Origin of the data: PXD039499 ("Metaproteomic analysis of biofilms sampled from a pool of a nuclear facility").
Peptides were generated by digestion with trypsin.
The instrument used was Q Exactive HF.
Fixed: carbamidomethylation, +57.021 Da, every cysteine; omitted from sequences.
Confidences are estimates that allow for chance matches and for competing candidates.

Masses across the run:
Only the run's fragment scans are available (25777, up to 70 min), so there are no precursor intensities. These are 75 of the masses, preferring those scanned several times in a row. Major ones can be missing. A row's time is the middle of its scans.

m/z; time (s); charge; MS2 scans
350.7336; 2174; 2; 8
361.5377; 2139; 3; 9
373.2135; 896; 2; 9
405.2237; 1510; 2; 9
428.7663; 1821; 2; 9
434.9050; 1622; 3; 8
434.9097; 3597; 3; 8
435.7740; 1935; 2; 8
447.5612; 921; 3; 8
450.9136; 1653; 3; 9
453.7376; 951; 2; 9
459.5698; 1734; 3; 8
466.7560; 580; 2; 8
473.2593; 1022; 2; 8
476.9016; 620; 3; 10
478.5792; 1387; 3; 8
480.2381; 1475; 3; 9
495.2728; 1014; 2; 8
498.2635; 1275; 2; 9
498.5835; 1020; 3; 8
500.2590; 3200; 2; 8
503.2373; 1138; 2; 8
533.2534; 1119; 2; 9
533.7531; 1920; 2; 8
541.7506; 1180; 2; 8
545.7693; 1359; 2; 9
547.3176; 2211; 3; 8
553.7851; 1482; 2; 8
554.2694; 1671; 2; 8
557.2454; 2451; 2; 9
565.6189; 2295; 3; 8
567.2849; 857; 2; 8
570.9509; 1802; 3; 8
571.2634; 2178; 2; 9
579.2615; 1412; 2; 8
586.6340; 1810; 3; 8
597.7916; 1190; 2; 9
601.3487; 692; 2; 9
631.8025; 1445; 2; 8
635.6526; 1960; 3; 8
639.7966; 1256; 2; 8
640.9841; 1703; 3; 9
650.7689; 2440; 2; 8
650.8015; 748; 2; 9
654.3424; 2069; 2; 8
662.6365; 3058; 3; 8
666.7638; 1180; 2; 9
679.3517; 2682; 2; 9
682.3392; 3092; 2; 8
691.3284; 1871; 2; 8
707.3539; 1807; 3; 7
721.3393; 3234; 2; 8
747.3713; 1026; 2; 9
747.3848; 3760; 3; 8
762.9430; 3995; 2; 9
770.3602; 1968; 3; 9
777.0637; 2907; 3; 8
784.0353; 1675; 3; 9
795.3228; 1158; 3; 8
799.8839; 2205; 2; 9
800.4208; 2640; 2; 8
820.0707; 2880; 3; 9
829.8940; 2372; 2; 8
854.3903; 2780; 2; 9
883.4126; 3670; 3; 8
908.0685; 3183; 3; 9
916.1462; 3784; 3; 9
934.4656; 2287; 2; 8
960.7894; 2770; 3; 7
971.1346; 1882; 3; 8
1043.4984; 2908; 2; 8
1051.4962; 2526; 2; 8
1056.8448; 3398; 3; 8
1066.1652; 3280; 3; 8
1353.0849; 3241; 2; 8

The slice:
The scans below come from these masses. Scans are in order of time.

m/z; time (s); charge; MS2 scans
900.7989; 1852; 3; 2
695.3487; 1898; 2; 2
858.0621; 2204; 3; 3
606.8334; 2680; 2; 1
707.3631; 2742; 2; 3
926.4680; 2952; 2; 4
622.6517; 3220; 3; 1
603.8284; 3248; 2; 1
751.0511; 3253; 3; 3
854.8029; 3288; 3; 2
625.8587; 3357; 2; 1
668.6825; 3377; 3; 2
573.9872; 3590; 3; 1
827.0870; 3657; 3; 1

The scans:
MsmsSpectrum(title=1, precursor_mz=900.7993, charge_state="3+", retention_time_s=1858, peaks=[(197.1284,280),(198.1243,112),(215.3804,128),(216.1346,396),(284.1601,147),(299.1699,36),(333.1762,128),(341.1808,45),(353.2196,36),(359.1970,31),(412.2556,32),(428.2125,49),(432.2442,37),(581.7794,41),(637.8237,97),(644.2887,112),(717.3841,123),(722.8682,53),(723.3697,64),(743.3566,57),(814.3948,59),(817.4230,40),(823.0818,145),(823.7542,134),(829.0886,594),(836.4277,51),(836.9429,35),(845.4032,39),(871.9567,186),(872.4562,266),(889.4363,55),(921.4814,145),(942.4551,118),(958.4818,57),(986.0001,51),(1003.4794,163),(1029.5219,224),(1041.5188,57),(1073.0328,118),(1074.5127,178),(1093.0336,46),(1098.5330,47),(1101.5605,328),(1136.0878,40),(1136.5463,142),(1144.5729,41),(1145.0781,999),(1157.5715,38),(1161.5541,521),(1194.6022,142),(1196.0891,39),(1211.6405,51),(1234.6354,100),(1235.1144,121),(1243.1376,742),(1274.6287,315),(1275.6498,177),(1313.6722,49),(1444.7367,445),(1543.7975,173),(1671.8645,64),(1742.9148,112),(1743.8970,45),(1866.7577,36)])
Fragment ions:
m/z 333.1762: y_3
m/z 432.2442: y_4
m/z 717.3841: y_6
m/z 359.1970: y_6^2
m/z 889.4363: y_8
m/z 1003.4794: y_9
m/z 1074.5127: y_10
m/z 1161.5541: y_11
m/z 1274.6287: y_12
m/z 637.8237: y_12^2
m/z 1444.7367: y_14
m/z 722.8682: y_14^2
m/z 1543.7975: y_15
m/z 1671.8645: y_16
m/z 836.4277: y_16^2
m/z 1742.9148: y_17
m/z 871.9567: y_17^2
m/z 921.4814: y_18^2
m/z 986.0001: y_19^2
m/z 1073.0328: y_21^2
m/z 1101.5605: y_22^2
m/z 1145.0781: y_23^2
m/z 1194.6022: y_24^2
m/z 1243.1376: y_25^2
m/z 829.0886: y_25^3
m/z 216.1346: b_2
m/z 412.2556: b_4
m/z 958.4818: b_10
m/z 1029.5219: b_11
m/z 1157.5715: b_12
m/z 1313.6722: b_14
m/z 814.3948: y_7-18
m/z 1093.0336: y_22-17^2
m/z 1136.5463: y_23-17^2
m/z 1234.6354: y_25-17^2
m/z 198.1243: b_2-18
m/z 197.1284: internal PV
m/z 284.1601: internal PVS
m/z 299.1699: internal VAQ
m/z 341.1808: internal PVSG
m/z 428.2125: internal EVAQ
m/z 723.3697: y_14^2 isotope
m/z 872.4562: y_17^2 isotope
Top candidate: SKPVSGSSEVAQVGIISANGDREVGEK (0.99)

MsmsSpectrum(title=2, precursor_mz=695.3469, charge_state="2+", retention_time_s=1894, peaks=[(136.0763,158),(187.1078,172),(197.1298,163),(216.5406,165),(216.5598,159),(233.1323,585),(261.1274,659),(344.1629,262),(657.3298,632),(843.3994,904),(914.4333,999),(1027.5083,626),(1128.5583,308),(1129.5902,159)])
Fragment ions:
m/z 657.3298: y_6
m/z 843.3994: y_8
m/z 914.4333: y_9
m/z 1027.5083: y_10
m/z 1128.5583: y_11
m/z 261.1274: b_2
m/z 197.1298: b_2-64
m/z 344.1629: b_3-18
m/z 233.1323: a_2
Top candidate: M(ox)LTLAGEPNAEAR selected as M+1 (0.90)

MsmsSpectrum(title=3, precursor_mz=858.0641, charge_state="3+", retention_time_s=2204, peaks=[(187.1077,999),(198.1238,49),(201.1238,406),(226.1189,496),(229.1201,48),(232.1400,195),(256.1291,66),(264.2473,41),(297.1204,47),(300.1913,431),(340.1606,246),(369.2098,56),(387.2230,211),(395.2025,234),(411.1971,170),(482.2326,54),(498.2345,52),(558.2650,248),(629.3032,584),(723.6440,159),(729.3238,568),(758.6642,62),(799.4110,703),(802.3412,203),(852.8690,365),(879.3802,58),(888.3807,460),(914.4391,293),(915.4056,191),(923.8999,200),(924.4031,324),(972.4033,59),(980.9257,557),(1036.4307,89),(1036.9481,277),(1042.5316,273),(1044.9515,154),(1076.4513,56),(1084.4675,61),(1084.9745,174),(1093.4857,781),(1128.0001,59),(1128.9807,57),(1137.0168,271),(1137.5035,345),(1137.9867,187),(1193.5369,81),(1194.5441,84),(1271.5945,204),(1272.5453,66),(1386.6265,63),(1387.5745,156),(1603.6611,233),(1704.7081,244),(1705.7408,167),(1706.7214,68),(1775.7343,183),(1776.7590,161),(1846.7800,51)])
Fragment ions:
m/z 232.1400: y_2
m/z 395.2025: y_3
m/z 558.2650: y_4
m/z 629.3032: y_5
m/z 799.4110: y_7
m/z 914.4391: y_8
m/z 1042.5316: y_9
m/z 1271.5945: y_11
m/z 1386.6265: y_12
m/z 1603.6611: y_14
m/z 802.3412: y_14^2
m/z 1704.7081: y_15
m/z 852.8690: y_15^2
m/z 888.3807: y_16^2
m/z 1846.7800: y_17
m/z 923.8999: y_17^2
m/z 980.9257: y_18^2
m/z 1044.9515: y_19^2
m/z 1093.4857: y_20^2
m/z 1193.5369: y_22^2
m/z 187.1077: b_2
m/z 300.1913: b_3
m/z 387.2230: b_4
m/z 879.3802: y_16-18^2
m/z 972.4033: y_18-17^2
m/z 1036.4307: y_19-17^2
m/z 1084.4675: y_20-18^2
m/z 1084.9745: y_20-17^2
m/z 1128.0001: y_21-18^2
m/z 369.2098: b_4-18
m/z 198.1238: internal PQ-28
m/z 201.1238: internal LS
m/z 226.1189: internal PQ
m/z 340.1606: internal PQN
m/z 411.1971: internal PQNA
m/z 482.2326: internal PQNAA
m/z 924.4031: y_17^2 isotope
Top candidate: SVLSPQNAATGCDNDKDGIAYYGR (0.99)

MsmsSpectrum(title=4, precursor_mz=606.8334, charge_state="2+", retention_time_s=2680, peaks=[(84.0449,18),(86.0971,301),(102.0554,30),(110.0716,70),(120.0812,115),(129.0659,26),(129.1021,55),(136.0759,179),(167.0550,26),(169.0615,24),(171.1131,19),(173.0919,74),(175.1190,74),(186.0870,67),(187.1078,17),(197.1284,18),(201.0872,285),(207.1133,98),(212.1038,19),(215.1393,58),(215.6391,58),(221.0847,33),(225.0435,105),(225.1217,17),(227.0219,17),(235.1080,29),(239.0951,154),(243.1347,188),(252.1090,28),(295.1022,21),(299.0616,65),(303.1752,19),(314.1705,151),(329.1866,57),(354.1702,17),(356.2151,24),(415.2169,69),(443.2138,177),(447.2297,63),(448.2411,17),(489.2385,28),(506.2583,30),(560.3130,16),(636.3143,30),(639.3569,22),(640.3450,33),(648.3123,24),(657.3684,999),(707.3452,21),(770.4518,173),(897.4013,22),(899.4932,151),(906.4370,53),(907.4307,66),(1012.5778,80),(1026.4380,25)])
Fragment ions:
m/z 175.1190: y_1
m/z 303.1752: y_3
m/z 447.2297: y_5
m/z 560.3130: y_6
m/z 657.3684: y_7
m/z 329.1866: y_7^2
m/z 770.4518: y_8
m/z 899.4932: y_9
m/z 1012.5778: y_10
m/z 201.0872: b_2
m/z 314.1705: b_3
m/z 443.2138: b_4
m/z 639.3569: y_7-18
m/z 640.3450: y_7-17
m/z 173.0919: a_2
m/z 415.2169: a_4
m/z 129.0659: internal GA
m/z 171.1131: internal LG
m/z 215.1393: internal EL-28
m/z 225.1217: internal EL-18
m/z 243.1347: internal EL
m/z 356.2151: internal LEI
m/z 84.0449: imm E-18
m/z 86.0971: imm L/I
m/z 102.0554: imm E
Top candidate: AELEIPLGSGAR (0.75) / AELELPLGSGAR (0.20)

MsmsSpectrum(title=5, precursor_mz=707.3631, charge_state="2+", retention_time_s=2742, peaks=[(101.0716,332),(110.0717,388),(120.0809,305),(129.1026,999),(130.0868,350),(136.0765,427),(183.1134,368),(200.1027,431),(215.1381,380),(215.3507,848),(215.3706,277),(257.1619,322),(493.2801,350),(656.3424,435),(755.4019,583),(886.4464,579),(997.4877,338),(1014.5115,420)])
Fragment ions:
m/z 493.2801: y_4
m/z 656.3424: y_5
m/z 755.4019: y_6
m/z 886.4464: y_7
m/z 1014.5115: y_8
m/z 129.1026: y_1-18
m/z 130.0868: y_1-17
m/z 257.1619: y_2-18
m/z 997.4877: y_8-17
m/z 183.1134: b_2-18
m/z 200.1027: internal AQ
m/z 101.0716: imm Q
m/z 120.0809: imm F
m/z 136.0765: imm Y
Top candidate: LSAQQMVYFAQK (0.90)

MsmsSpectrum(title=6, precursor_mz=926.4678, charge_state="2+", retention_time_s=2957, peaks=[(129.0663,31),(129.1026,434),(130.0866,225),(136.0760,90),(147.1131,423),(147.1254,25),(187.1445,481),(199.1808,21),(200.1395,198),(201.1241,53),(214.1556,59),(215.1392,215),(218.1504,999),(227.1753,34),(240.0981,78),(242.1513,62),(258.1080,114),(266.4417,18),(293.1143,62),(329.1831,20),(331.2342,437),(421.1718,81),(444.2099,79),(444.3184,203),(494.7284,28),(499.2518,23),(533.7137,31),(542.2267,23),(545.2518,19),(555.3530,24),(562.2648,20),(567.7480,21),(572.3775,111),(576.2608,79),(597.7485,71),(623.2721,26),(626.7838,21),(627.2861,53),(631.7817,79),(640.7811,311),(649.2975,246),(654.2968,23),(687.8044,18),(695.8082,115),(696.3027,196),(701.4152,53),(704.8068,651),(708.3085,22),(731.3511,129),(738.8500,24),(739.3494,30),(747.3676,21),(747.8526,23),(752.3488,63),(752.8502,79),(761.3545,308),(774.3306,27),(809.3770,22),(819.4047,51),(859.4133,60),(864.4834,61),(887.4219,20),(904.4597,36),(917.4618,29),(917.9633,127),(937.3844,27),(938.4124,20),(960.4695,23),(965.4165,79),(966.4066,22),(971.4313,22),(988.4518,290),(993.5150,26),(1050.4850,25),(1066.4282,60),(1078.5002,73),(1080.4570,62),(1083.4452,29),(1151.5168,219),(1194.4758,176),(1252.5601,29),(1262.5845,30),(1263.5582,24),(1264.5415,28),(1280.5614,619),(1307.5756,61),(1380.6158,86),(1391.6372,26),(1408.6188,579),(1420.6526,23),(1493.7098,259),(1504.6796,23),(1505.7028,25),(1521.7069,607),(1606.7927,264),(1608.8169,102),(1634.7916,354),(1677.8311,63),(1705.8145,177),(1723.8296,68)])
Fragment ions:
m/z 147.1131: y_1
m/z 218.1504: y_2
m/z 331.2342: y_3
m/z 444.3184: y_4
m/z 572.3775: y_5
m/z 701.4152: y_6
m/z 864.4834: y_7
m/z 819.4047: y_13^2
m/z 215.1392: b_2
m/z 329.1831: b_3
m/z 444.2099: b_4
m/z 731.3511: b_6
m/z 859.4133: b_7
m/z 988.4518: b_8
m/z 494.7284: b_8^2
m/z 1151.5168: b_9
m/z 576.2608: b_9^2
m/z 1280.5614: b_10
m/z 640.7811: b_10^2
m/z 1408.6188: b_11
m/z 704.8068: b_11^2
m/z 1521.7069: b_12
m/z 761.3545: b_12^2
m/z 1634.7916: b_13
m/z 1705.8145: b_14
m/z 129.1026: y_1-18
m/z 130.0866: y_1-17
m/z 200.1395: y_2-18
m/z 201.1241: y_2-17
m/z 555.3530: y_5-17
m/z 971.4313: b_8-17
m/z 567.7480: b_9-17^2
m/z 631.7817: b_10-18^2
m/z 695.8082: b_11-18^2
m/z 696.3027: b_11-17^2
m/z 1504.6796: b_12-17
m/z 752.3488: b_12-18^2
m/z 809.3770: b_13-17^2
m/z 187.1445: a_2
m/z 1252.5601: a_10
m/z 1380.6158: a_11
m/z 1493.7098: a_12
m/z 1606.7927: a_13
m/z 1677.8311: a_14
m/z 917.4618: precursor-18^2
m/z 917.9633: precursor-17^2
m/z 199.1808: internal LI-28
m/z 214.1556: internal QL-28
m/z 227.1753: internal LI
m/z 240.0981: internal QE-18
m/z 242.1513: internal QL
m/z 258.1080: internal QE
m/z 293.1143: internal EY
m/z 421.1718: internal QEY
m/z 545.2518: internal MRQE
m/z 136.0760: imm Y
m/z 752.8502: b_12-18^2 isotope
Top candidate: TLNDMRQEYEQLIAK (0.99)

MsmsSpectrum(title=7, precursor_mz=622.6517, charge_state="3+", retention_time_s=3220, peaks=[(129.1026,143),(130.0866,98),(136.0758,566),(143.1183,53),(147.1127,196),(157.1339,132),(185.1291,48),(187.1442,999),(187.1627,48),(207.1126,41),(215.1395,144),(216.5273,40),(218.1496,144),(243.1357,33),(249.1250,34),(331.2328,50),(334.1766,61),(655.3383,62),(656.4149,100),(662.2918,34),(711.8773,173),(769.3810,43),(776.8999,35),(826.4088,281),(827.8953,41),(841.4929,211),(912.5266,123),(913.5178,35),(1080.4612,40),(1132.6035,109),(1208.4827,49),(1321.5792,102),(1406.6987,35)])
Fragment ions:
m/z 147.1127: y_1
m/z 218.1496: y_2
m/z 331.2328: y_3
m/z 711.8773: y_11^2
m/z 769.3810: y_12^2
m/z 826.4088: y_13^2
m/z 215.1395: b_2
m/z 129.1026: y_1-18
m/z 130.0866: y_1-17
m/z 187.1442: a_2
m/z 157.1339: internal IA-28
m/z 185.1291: internal IA
m/z 136.0758: imm Y
Top candidate: TLNDMR(me)QEYEQLIAK (0.15) / TLNDMRQE(me)YEQLIAK (0.10) / TLNDMRQEYE(me)QLIAK (0.10)

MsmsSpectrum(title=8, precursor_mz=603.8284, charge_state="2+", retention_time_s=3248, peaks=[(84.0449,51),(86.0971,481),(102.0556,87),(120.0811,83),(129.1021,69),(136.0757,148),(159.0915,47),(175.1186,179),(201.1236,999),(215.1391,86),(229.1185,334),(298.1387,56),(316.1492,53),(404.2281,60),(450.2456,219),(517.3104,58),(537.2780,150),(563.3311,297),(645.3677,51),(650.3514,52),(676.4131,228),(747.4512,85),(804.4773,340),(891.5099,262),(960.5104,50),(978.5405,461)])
Fragment ions:
m/z 175.1186: y_1
m/z 450.2456: y_3
m/z 563.3311: y_4
m/z 676.4131: y_5
m/z 747.4512: y_6
m/z 804.4773: y_7
m/z 891.5099: y_8
m/z 978.5405: y_9
m/z 229.1185: b_2
m/z 316.1492: b_3
m/z 298.1387: b_3-18
m/z 201.1236: a_2
m/z 84.0449: imm Q-17
m/z 86.0971: imm L/I
m/z 120.0811: imm F
Top candidate: DLSSGAILFQR (0.99)

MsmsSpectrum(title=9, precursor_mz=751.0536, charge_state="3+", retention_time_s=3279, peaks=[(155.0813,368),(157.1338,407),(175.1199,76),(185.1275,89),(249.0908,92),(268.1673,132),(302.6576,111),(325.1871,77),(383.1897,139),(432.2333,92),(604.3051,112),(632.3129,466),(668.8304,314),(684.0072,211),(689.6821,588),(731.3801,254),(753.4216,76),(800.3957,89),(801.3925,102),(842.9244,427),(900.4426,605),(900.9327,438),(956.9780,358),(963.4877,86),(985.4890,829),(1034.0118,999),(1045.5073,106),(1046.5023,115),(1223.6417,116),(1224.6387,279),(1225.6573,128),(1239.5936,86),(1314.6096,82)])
Fragment ions:
m/z 175.1199: y_1
m/z 432.2333: y_3
m/z 632.3129: y_5
m/z 731.3801: y_6
m/z 1045.5073: y_9
m/z 1314.6096: y_12
m/z 842.9244: y_15^2
m/z 900.4426: y_16^2
m/z 956.9780: y_17^2
m/z 985.4890: y_18^2
m/z 1034.0118: y_19^2
m/z 689.6821: y_19^3
m/z 185.1275: b_2
m/z 157.1338: a_2
m/z 155.0813: internal PG
m/z 268.1673: internal IPG
m/z 383.1897: internal PGLD
m/z 1046.5023: y_9 isotope
Top candidate: AIPGLDTIRPGDANEVAEAWR (0.99)

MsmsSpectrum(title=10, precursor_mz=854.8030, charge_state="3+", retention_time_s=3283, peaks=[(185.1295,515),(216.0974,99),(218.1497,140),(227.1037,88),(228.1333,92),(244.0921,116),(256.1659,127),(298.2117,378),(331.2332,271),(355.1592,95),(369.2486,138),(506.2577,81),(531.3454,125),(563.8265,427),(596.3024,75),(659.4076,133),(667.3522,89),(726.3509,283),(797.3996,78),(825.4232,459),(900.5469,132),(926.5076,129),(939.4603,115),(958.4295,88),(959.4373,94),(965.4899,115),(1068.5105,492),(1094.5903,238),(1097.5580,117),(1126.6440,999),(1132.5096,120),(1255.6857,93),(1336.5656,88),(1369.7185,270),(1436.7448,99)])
Fragment ions:
m/z 218.1497: y_2
m/z 331.2332: y_3
m/z 531.3454: y_5
m/z 659.4076: y_6
m/z 900.5469: y_8
m/z 1126.6440: y_10
m/z 563.8265: y_10^2
m/z 1255.6857: y_11
m/z 1369.7185: y_12
m/z 185.1295: b_2
m/z 298.2117: b_3
m/z 369.2486: b_4
m/z 1094.5903: b_10
m/z 1436.7448: b_13
m/z 216.0974: internal NE-28
m/z 227.1037: internal EP
m/z 244.0921: internal NE
m/z 256.1659: internal ALA
m/z 355.1592: internal PEQ
m/z 596.3024: internal PEQLQ
m/z 726.3509: internal PQKDWA
Top candidate: IALAPQKDWAVNEPEQLQTVLAK (0.99)

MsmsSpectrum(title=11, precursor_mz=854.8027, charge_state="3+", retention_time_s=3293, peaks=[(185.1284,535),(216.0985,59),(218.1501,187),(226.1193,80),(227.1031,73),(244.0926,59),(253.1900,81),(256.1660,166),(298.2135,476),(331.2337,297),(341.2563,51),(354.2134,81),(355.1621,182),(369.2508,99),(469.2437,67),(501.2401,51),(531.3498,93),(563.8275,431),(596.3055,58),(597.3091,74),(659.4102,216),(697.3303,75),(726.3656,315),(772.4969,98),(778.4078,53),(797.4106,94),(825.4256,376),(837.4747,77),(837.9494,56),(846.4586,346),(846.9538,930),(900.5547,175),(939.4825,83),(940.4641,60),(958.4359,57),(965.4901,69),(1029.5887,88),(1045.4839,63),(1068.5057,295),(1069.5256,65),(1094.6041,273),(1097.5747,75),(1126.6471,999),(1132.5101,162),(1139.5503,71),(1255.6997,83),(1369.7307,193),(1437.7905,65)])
Same precursor as scan 10 and at about the same time. Recurring here: scan 10's y_3, y_5, y_6, y_8, y_10, y_10^2, y_11 and y_12.
Fragment ions:
m/z 218.1501: y_2
m/z 331.2337: y_3
m/z 531.3498: y_5
m/z 659.4102: y_6
m/z 772.4969: y_7
m/z 900.5547: y_8
m/z 1029.5887: y_9
m/z 1126.6471: y_10
m/z 563.8275: y_10^2
m/z 1255.6997: y_11
m/z 1369.7307: y_12
m/z 1097.5747: y_19^2
m/z 185.1284: b_2
m/z 298.2135: b_3
m/z 369.2508: b_4
m/z 837.4747: b_8
m/z 1094.6041: b_10
m/z 341.2563: a_4
m/z 216.0985: internal NE-28
m/z 226.1193: internal PQ
m/z 227.1031: internal EP
m/z 244.0926: internal NE
m/z 256.1660: internal ALA
m/z 354.2134: internal PQK
m/z 355.1621: internal PEQ
m/z 469.2437: internal PQKD
m/z 596.3055: internal PEQLQ
Top candidate: IALAPQKDWAVNEPEQLQTVLAK (0.99)

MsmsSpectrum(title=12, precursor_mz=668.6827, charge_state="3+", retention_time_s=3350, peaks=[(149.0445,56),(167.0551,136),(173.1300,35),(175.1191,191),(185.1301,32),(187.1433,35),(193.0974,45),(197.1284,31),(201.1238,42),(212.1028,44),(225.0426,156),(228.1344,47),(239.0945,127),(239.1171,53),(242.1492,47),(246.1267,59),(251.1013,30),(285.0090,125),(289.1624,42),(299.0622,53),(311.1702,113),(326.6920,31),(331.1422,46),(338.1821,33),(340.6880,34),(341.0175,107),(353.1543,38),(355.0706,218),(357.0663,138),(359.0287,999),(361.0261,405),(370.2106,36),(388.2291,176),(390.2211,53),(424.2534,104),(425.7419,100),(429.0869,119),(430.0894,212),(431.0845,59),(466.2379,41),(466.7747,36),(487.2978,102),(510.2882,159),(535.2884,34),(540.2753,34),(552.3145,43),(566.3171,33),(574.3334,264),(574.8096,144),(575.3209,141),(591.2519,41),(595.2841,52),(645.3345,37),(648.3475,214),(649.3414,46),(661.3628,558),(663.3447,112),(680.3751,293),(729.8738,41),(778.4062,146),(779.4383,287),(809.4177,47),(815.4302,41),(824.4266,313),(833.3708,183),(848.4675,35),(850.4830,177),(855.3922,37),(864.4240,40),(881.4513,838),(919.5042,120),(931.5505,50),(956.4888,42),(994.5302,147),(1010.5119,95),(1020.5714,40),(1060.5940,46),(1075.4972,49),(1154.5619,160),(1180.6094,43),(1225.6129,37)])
Fragment ions:
m/z 175.1191: y_1
m/z 289.1624: y_2
m/z 388.2291: y_3
m/z 487.2978: y_4
m/z 574.3334: y_5
m/z 661.3628: y_6
m/z 824.4266: y_7
m/z 881.4513: y_8
m/z 994.5302: y_9
m/z 1154.5619: y_10
m/z 1225.6129: y_11
m/z 212.1028: b_2
m/z 311.1702: b_3
m/z 424.2534: b_4
m/z 552.3145: b_5
m/z 680.3751: b_6
m/z 779.4383: b_7
m/z 850.4830: b_8
m/z 1010.5119: b_9
m/z 1180.6094: b_11
m/z 864.4240: y_8-17
m/z 535.2884: b_5-17
m/z 663.3447: b_6-17
m/z 197.1284: internal PV
m/z 228.1344: internal QV
m/z 242.1492: internal LQ
m/z 251.1013: internal YS
m/z 331.1422: internal VAC
m/z 370.2106: internal LQQ
Top candidate: NPVLQQVACLGYSSVVNR (0.99)

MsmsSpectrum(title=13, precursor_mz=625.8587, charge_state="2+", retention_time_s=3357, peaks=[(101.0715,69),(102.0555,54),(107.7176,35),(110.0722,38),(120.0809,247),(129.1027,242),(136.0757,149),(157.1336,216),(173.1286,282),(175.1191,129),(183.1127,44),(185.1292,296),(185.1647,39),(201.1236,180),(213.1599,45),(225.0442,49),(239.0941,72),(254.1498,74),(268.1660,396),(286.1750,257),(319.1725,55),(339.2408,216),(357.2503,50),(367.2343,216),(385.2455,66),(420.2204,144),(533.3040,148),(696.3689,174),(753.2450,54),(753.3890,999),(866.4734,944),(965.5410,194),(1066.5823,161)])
Fragment ions:
m/z 175.1191: y_1
m/z 319.1725: y_3
m/z 420.2204: y_4
m/z 533.3040: y_5
m/z 696.3689: y_6
m/z 753.3890: y_7
m/z 866.4734: y_8
m/z 965.5410: y_9
m/z 1066.5823: y_10
m/z 185.1292: b_2
m/z 286.1750: b_3
m/z 385.2455: b_4
m/z 268.1660: b_3-18
m/z 367.2343: b_4-18
m/z 157.1336: a_2
m/z 357.2503: a_4
m/z 173.1286: internal TV-28
m/z 183.1127: internal TV-18
m/z 185.1647: internal VI-28
m/z 201.1236: internal TV
m/z 213.1599: internal VI
m/z 136.0757: imm Y
Top candidate: LATVIGYLTGSR (0.99)

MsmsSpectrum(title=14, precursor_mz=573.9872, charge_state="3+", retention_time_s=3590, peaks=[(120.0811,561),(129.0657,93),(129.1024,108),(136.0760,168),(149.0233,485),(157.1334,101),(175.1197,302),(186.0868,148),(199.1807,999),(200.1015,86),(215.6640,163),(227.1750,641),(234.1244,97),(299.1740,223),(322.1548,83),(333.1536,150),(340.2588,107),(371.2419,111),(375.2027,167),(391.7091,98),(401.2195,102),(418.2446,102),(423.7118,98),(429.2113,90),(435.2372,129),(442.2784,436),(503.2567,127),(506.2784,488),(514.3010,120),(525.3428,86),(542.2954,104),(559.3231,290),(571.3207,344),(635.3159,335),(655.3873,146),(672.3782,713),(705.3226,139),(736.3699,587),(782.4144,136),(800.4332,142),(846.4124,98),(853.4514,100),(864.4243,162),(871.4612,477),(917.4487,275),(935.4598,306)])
Fragment ions:
m/z 175.1197: y_1
m/z 322.1548: y_2
m/z 435.2372: y_3
m/z 506.2784: y_4
m/z 635.3159: y_5
m/z 736.3699: y_6
m/z 864.4243: y_7
m/z 935.4598: y_8
m/z 227.1750: b_2
m/z 340.2588: b_3
m/z 525.3428: b_5
m/z 371.2419: y_3-64
m/z 442.2784: y_4-64
m/z 571.3207: y_5-64
m/z 846.4124: y_7-18
m/z 423.7118: y_7-18^2
m/z 871.4612: y_8-64
m/z 917.4487: y_8-18
m/z 655.3873: b_6-17
m/z 199.1807: a_2
m/z 186.0868: internal AN
m/z 200.1015: internal AQ
m/z 299.1740: internal LAN
m/z 333.1536: internal ANF
m/z 375.2027: internal NFL
m/z 120.0811: imm F
Top candidate: ILLANFLAQTEALM(ox)R (0.99)

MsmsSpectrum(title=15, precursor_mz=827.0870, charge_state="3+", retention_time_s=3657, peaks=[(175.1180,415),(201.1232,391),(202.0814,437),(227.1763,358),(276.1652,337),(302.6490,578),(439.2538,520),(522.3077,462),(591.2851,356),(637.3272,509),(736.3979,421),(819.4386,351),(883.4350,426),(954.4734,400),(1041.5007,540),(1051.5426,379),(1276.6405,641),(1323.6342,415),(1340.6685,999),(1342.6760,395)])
Fragment ions:
m/z 175.1180: y_1
m/z 276.1652: y_2
m/z 522.3077: y_4
m/z 637.3272: y_5
m/z 736.3979: y_6
m/z 883.4350: y_7
m/z 954.4734: y_8
m/z 1041.5007: y_9
m/z 1340.6685: y_12
m/z 819.4386: y_15^2
m/z 202.0814: b_2
m/z 1323.6342: y_12-17
m/z 1051.5426: b_10-17
m/z 201.1232: internal SL
m/z 227.1763: internal LL
m/z 439.2538: internal DPLL
Top candidate: SNDPLLDSLIAPTTSAM(ox)VDFVTR (0.99)

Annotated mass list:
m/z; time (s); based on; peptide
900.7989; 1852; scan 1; SKPVSGSSEVAQVGIISANGDREVGEK
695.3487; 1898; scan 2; M(ox)LTLAGEPNAEAR selected as M+1
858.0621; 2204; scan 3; SVLSPQNAATGCDNDKDGIAYYGR
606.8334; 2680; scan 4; AELEIPLGSGAR (I or L uncertain)
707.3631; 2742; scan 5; LSAQQMVYFAQK
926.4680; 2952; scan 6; TLNDMRQEYEQLIAK
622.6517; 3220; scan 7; TLNDMR(me)QEYEQLIAK (only a guess)
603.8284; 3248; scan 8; DLSSGAILFQR
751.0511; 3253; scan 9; AIPGLDTIRPGDANEVAEAWR
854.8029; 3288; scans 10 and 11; IALAPQKDWAVNEPEQLQTVLAK
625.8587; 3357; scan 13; LATVIGYLTGSR
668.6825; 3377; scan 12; NPVLQQVACLGYSSVVNR
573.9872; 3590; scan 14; ILLANFLAQTEALM(ox)R
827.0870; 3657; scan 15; SNDPLLDSLIAPTTSAM(ox)VDFVTR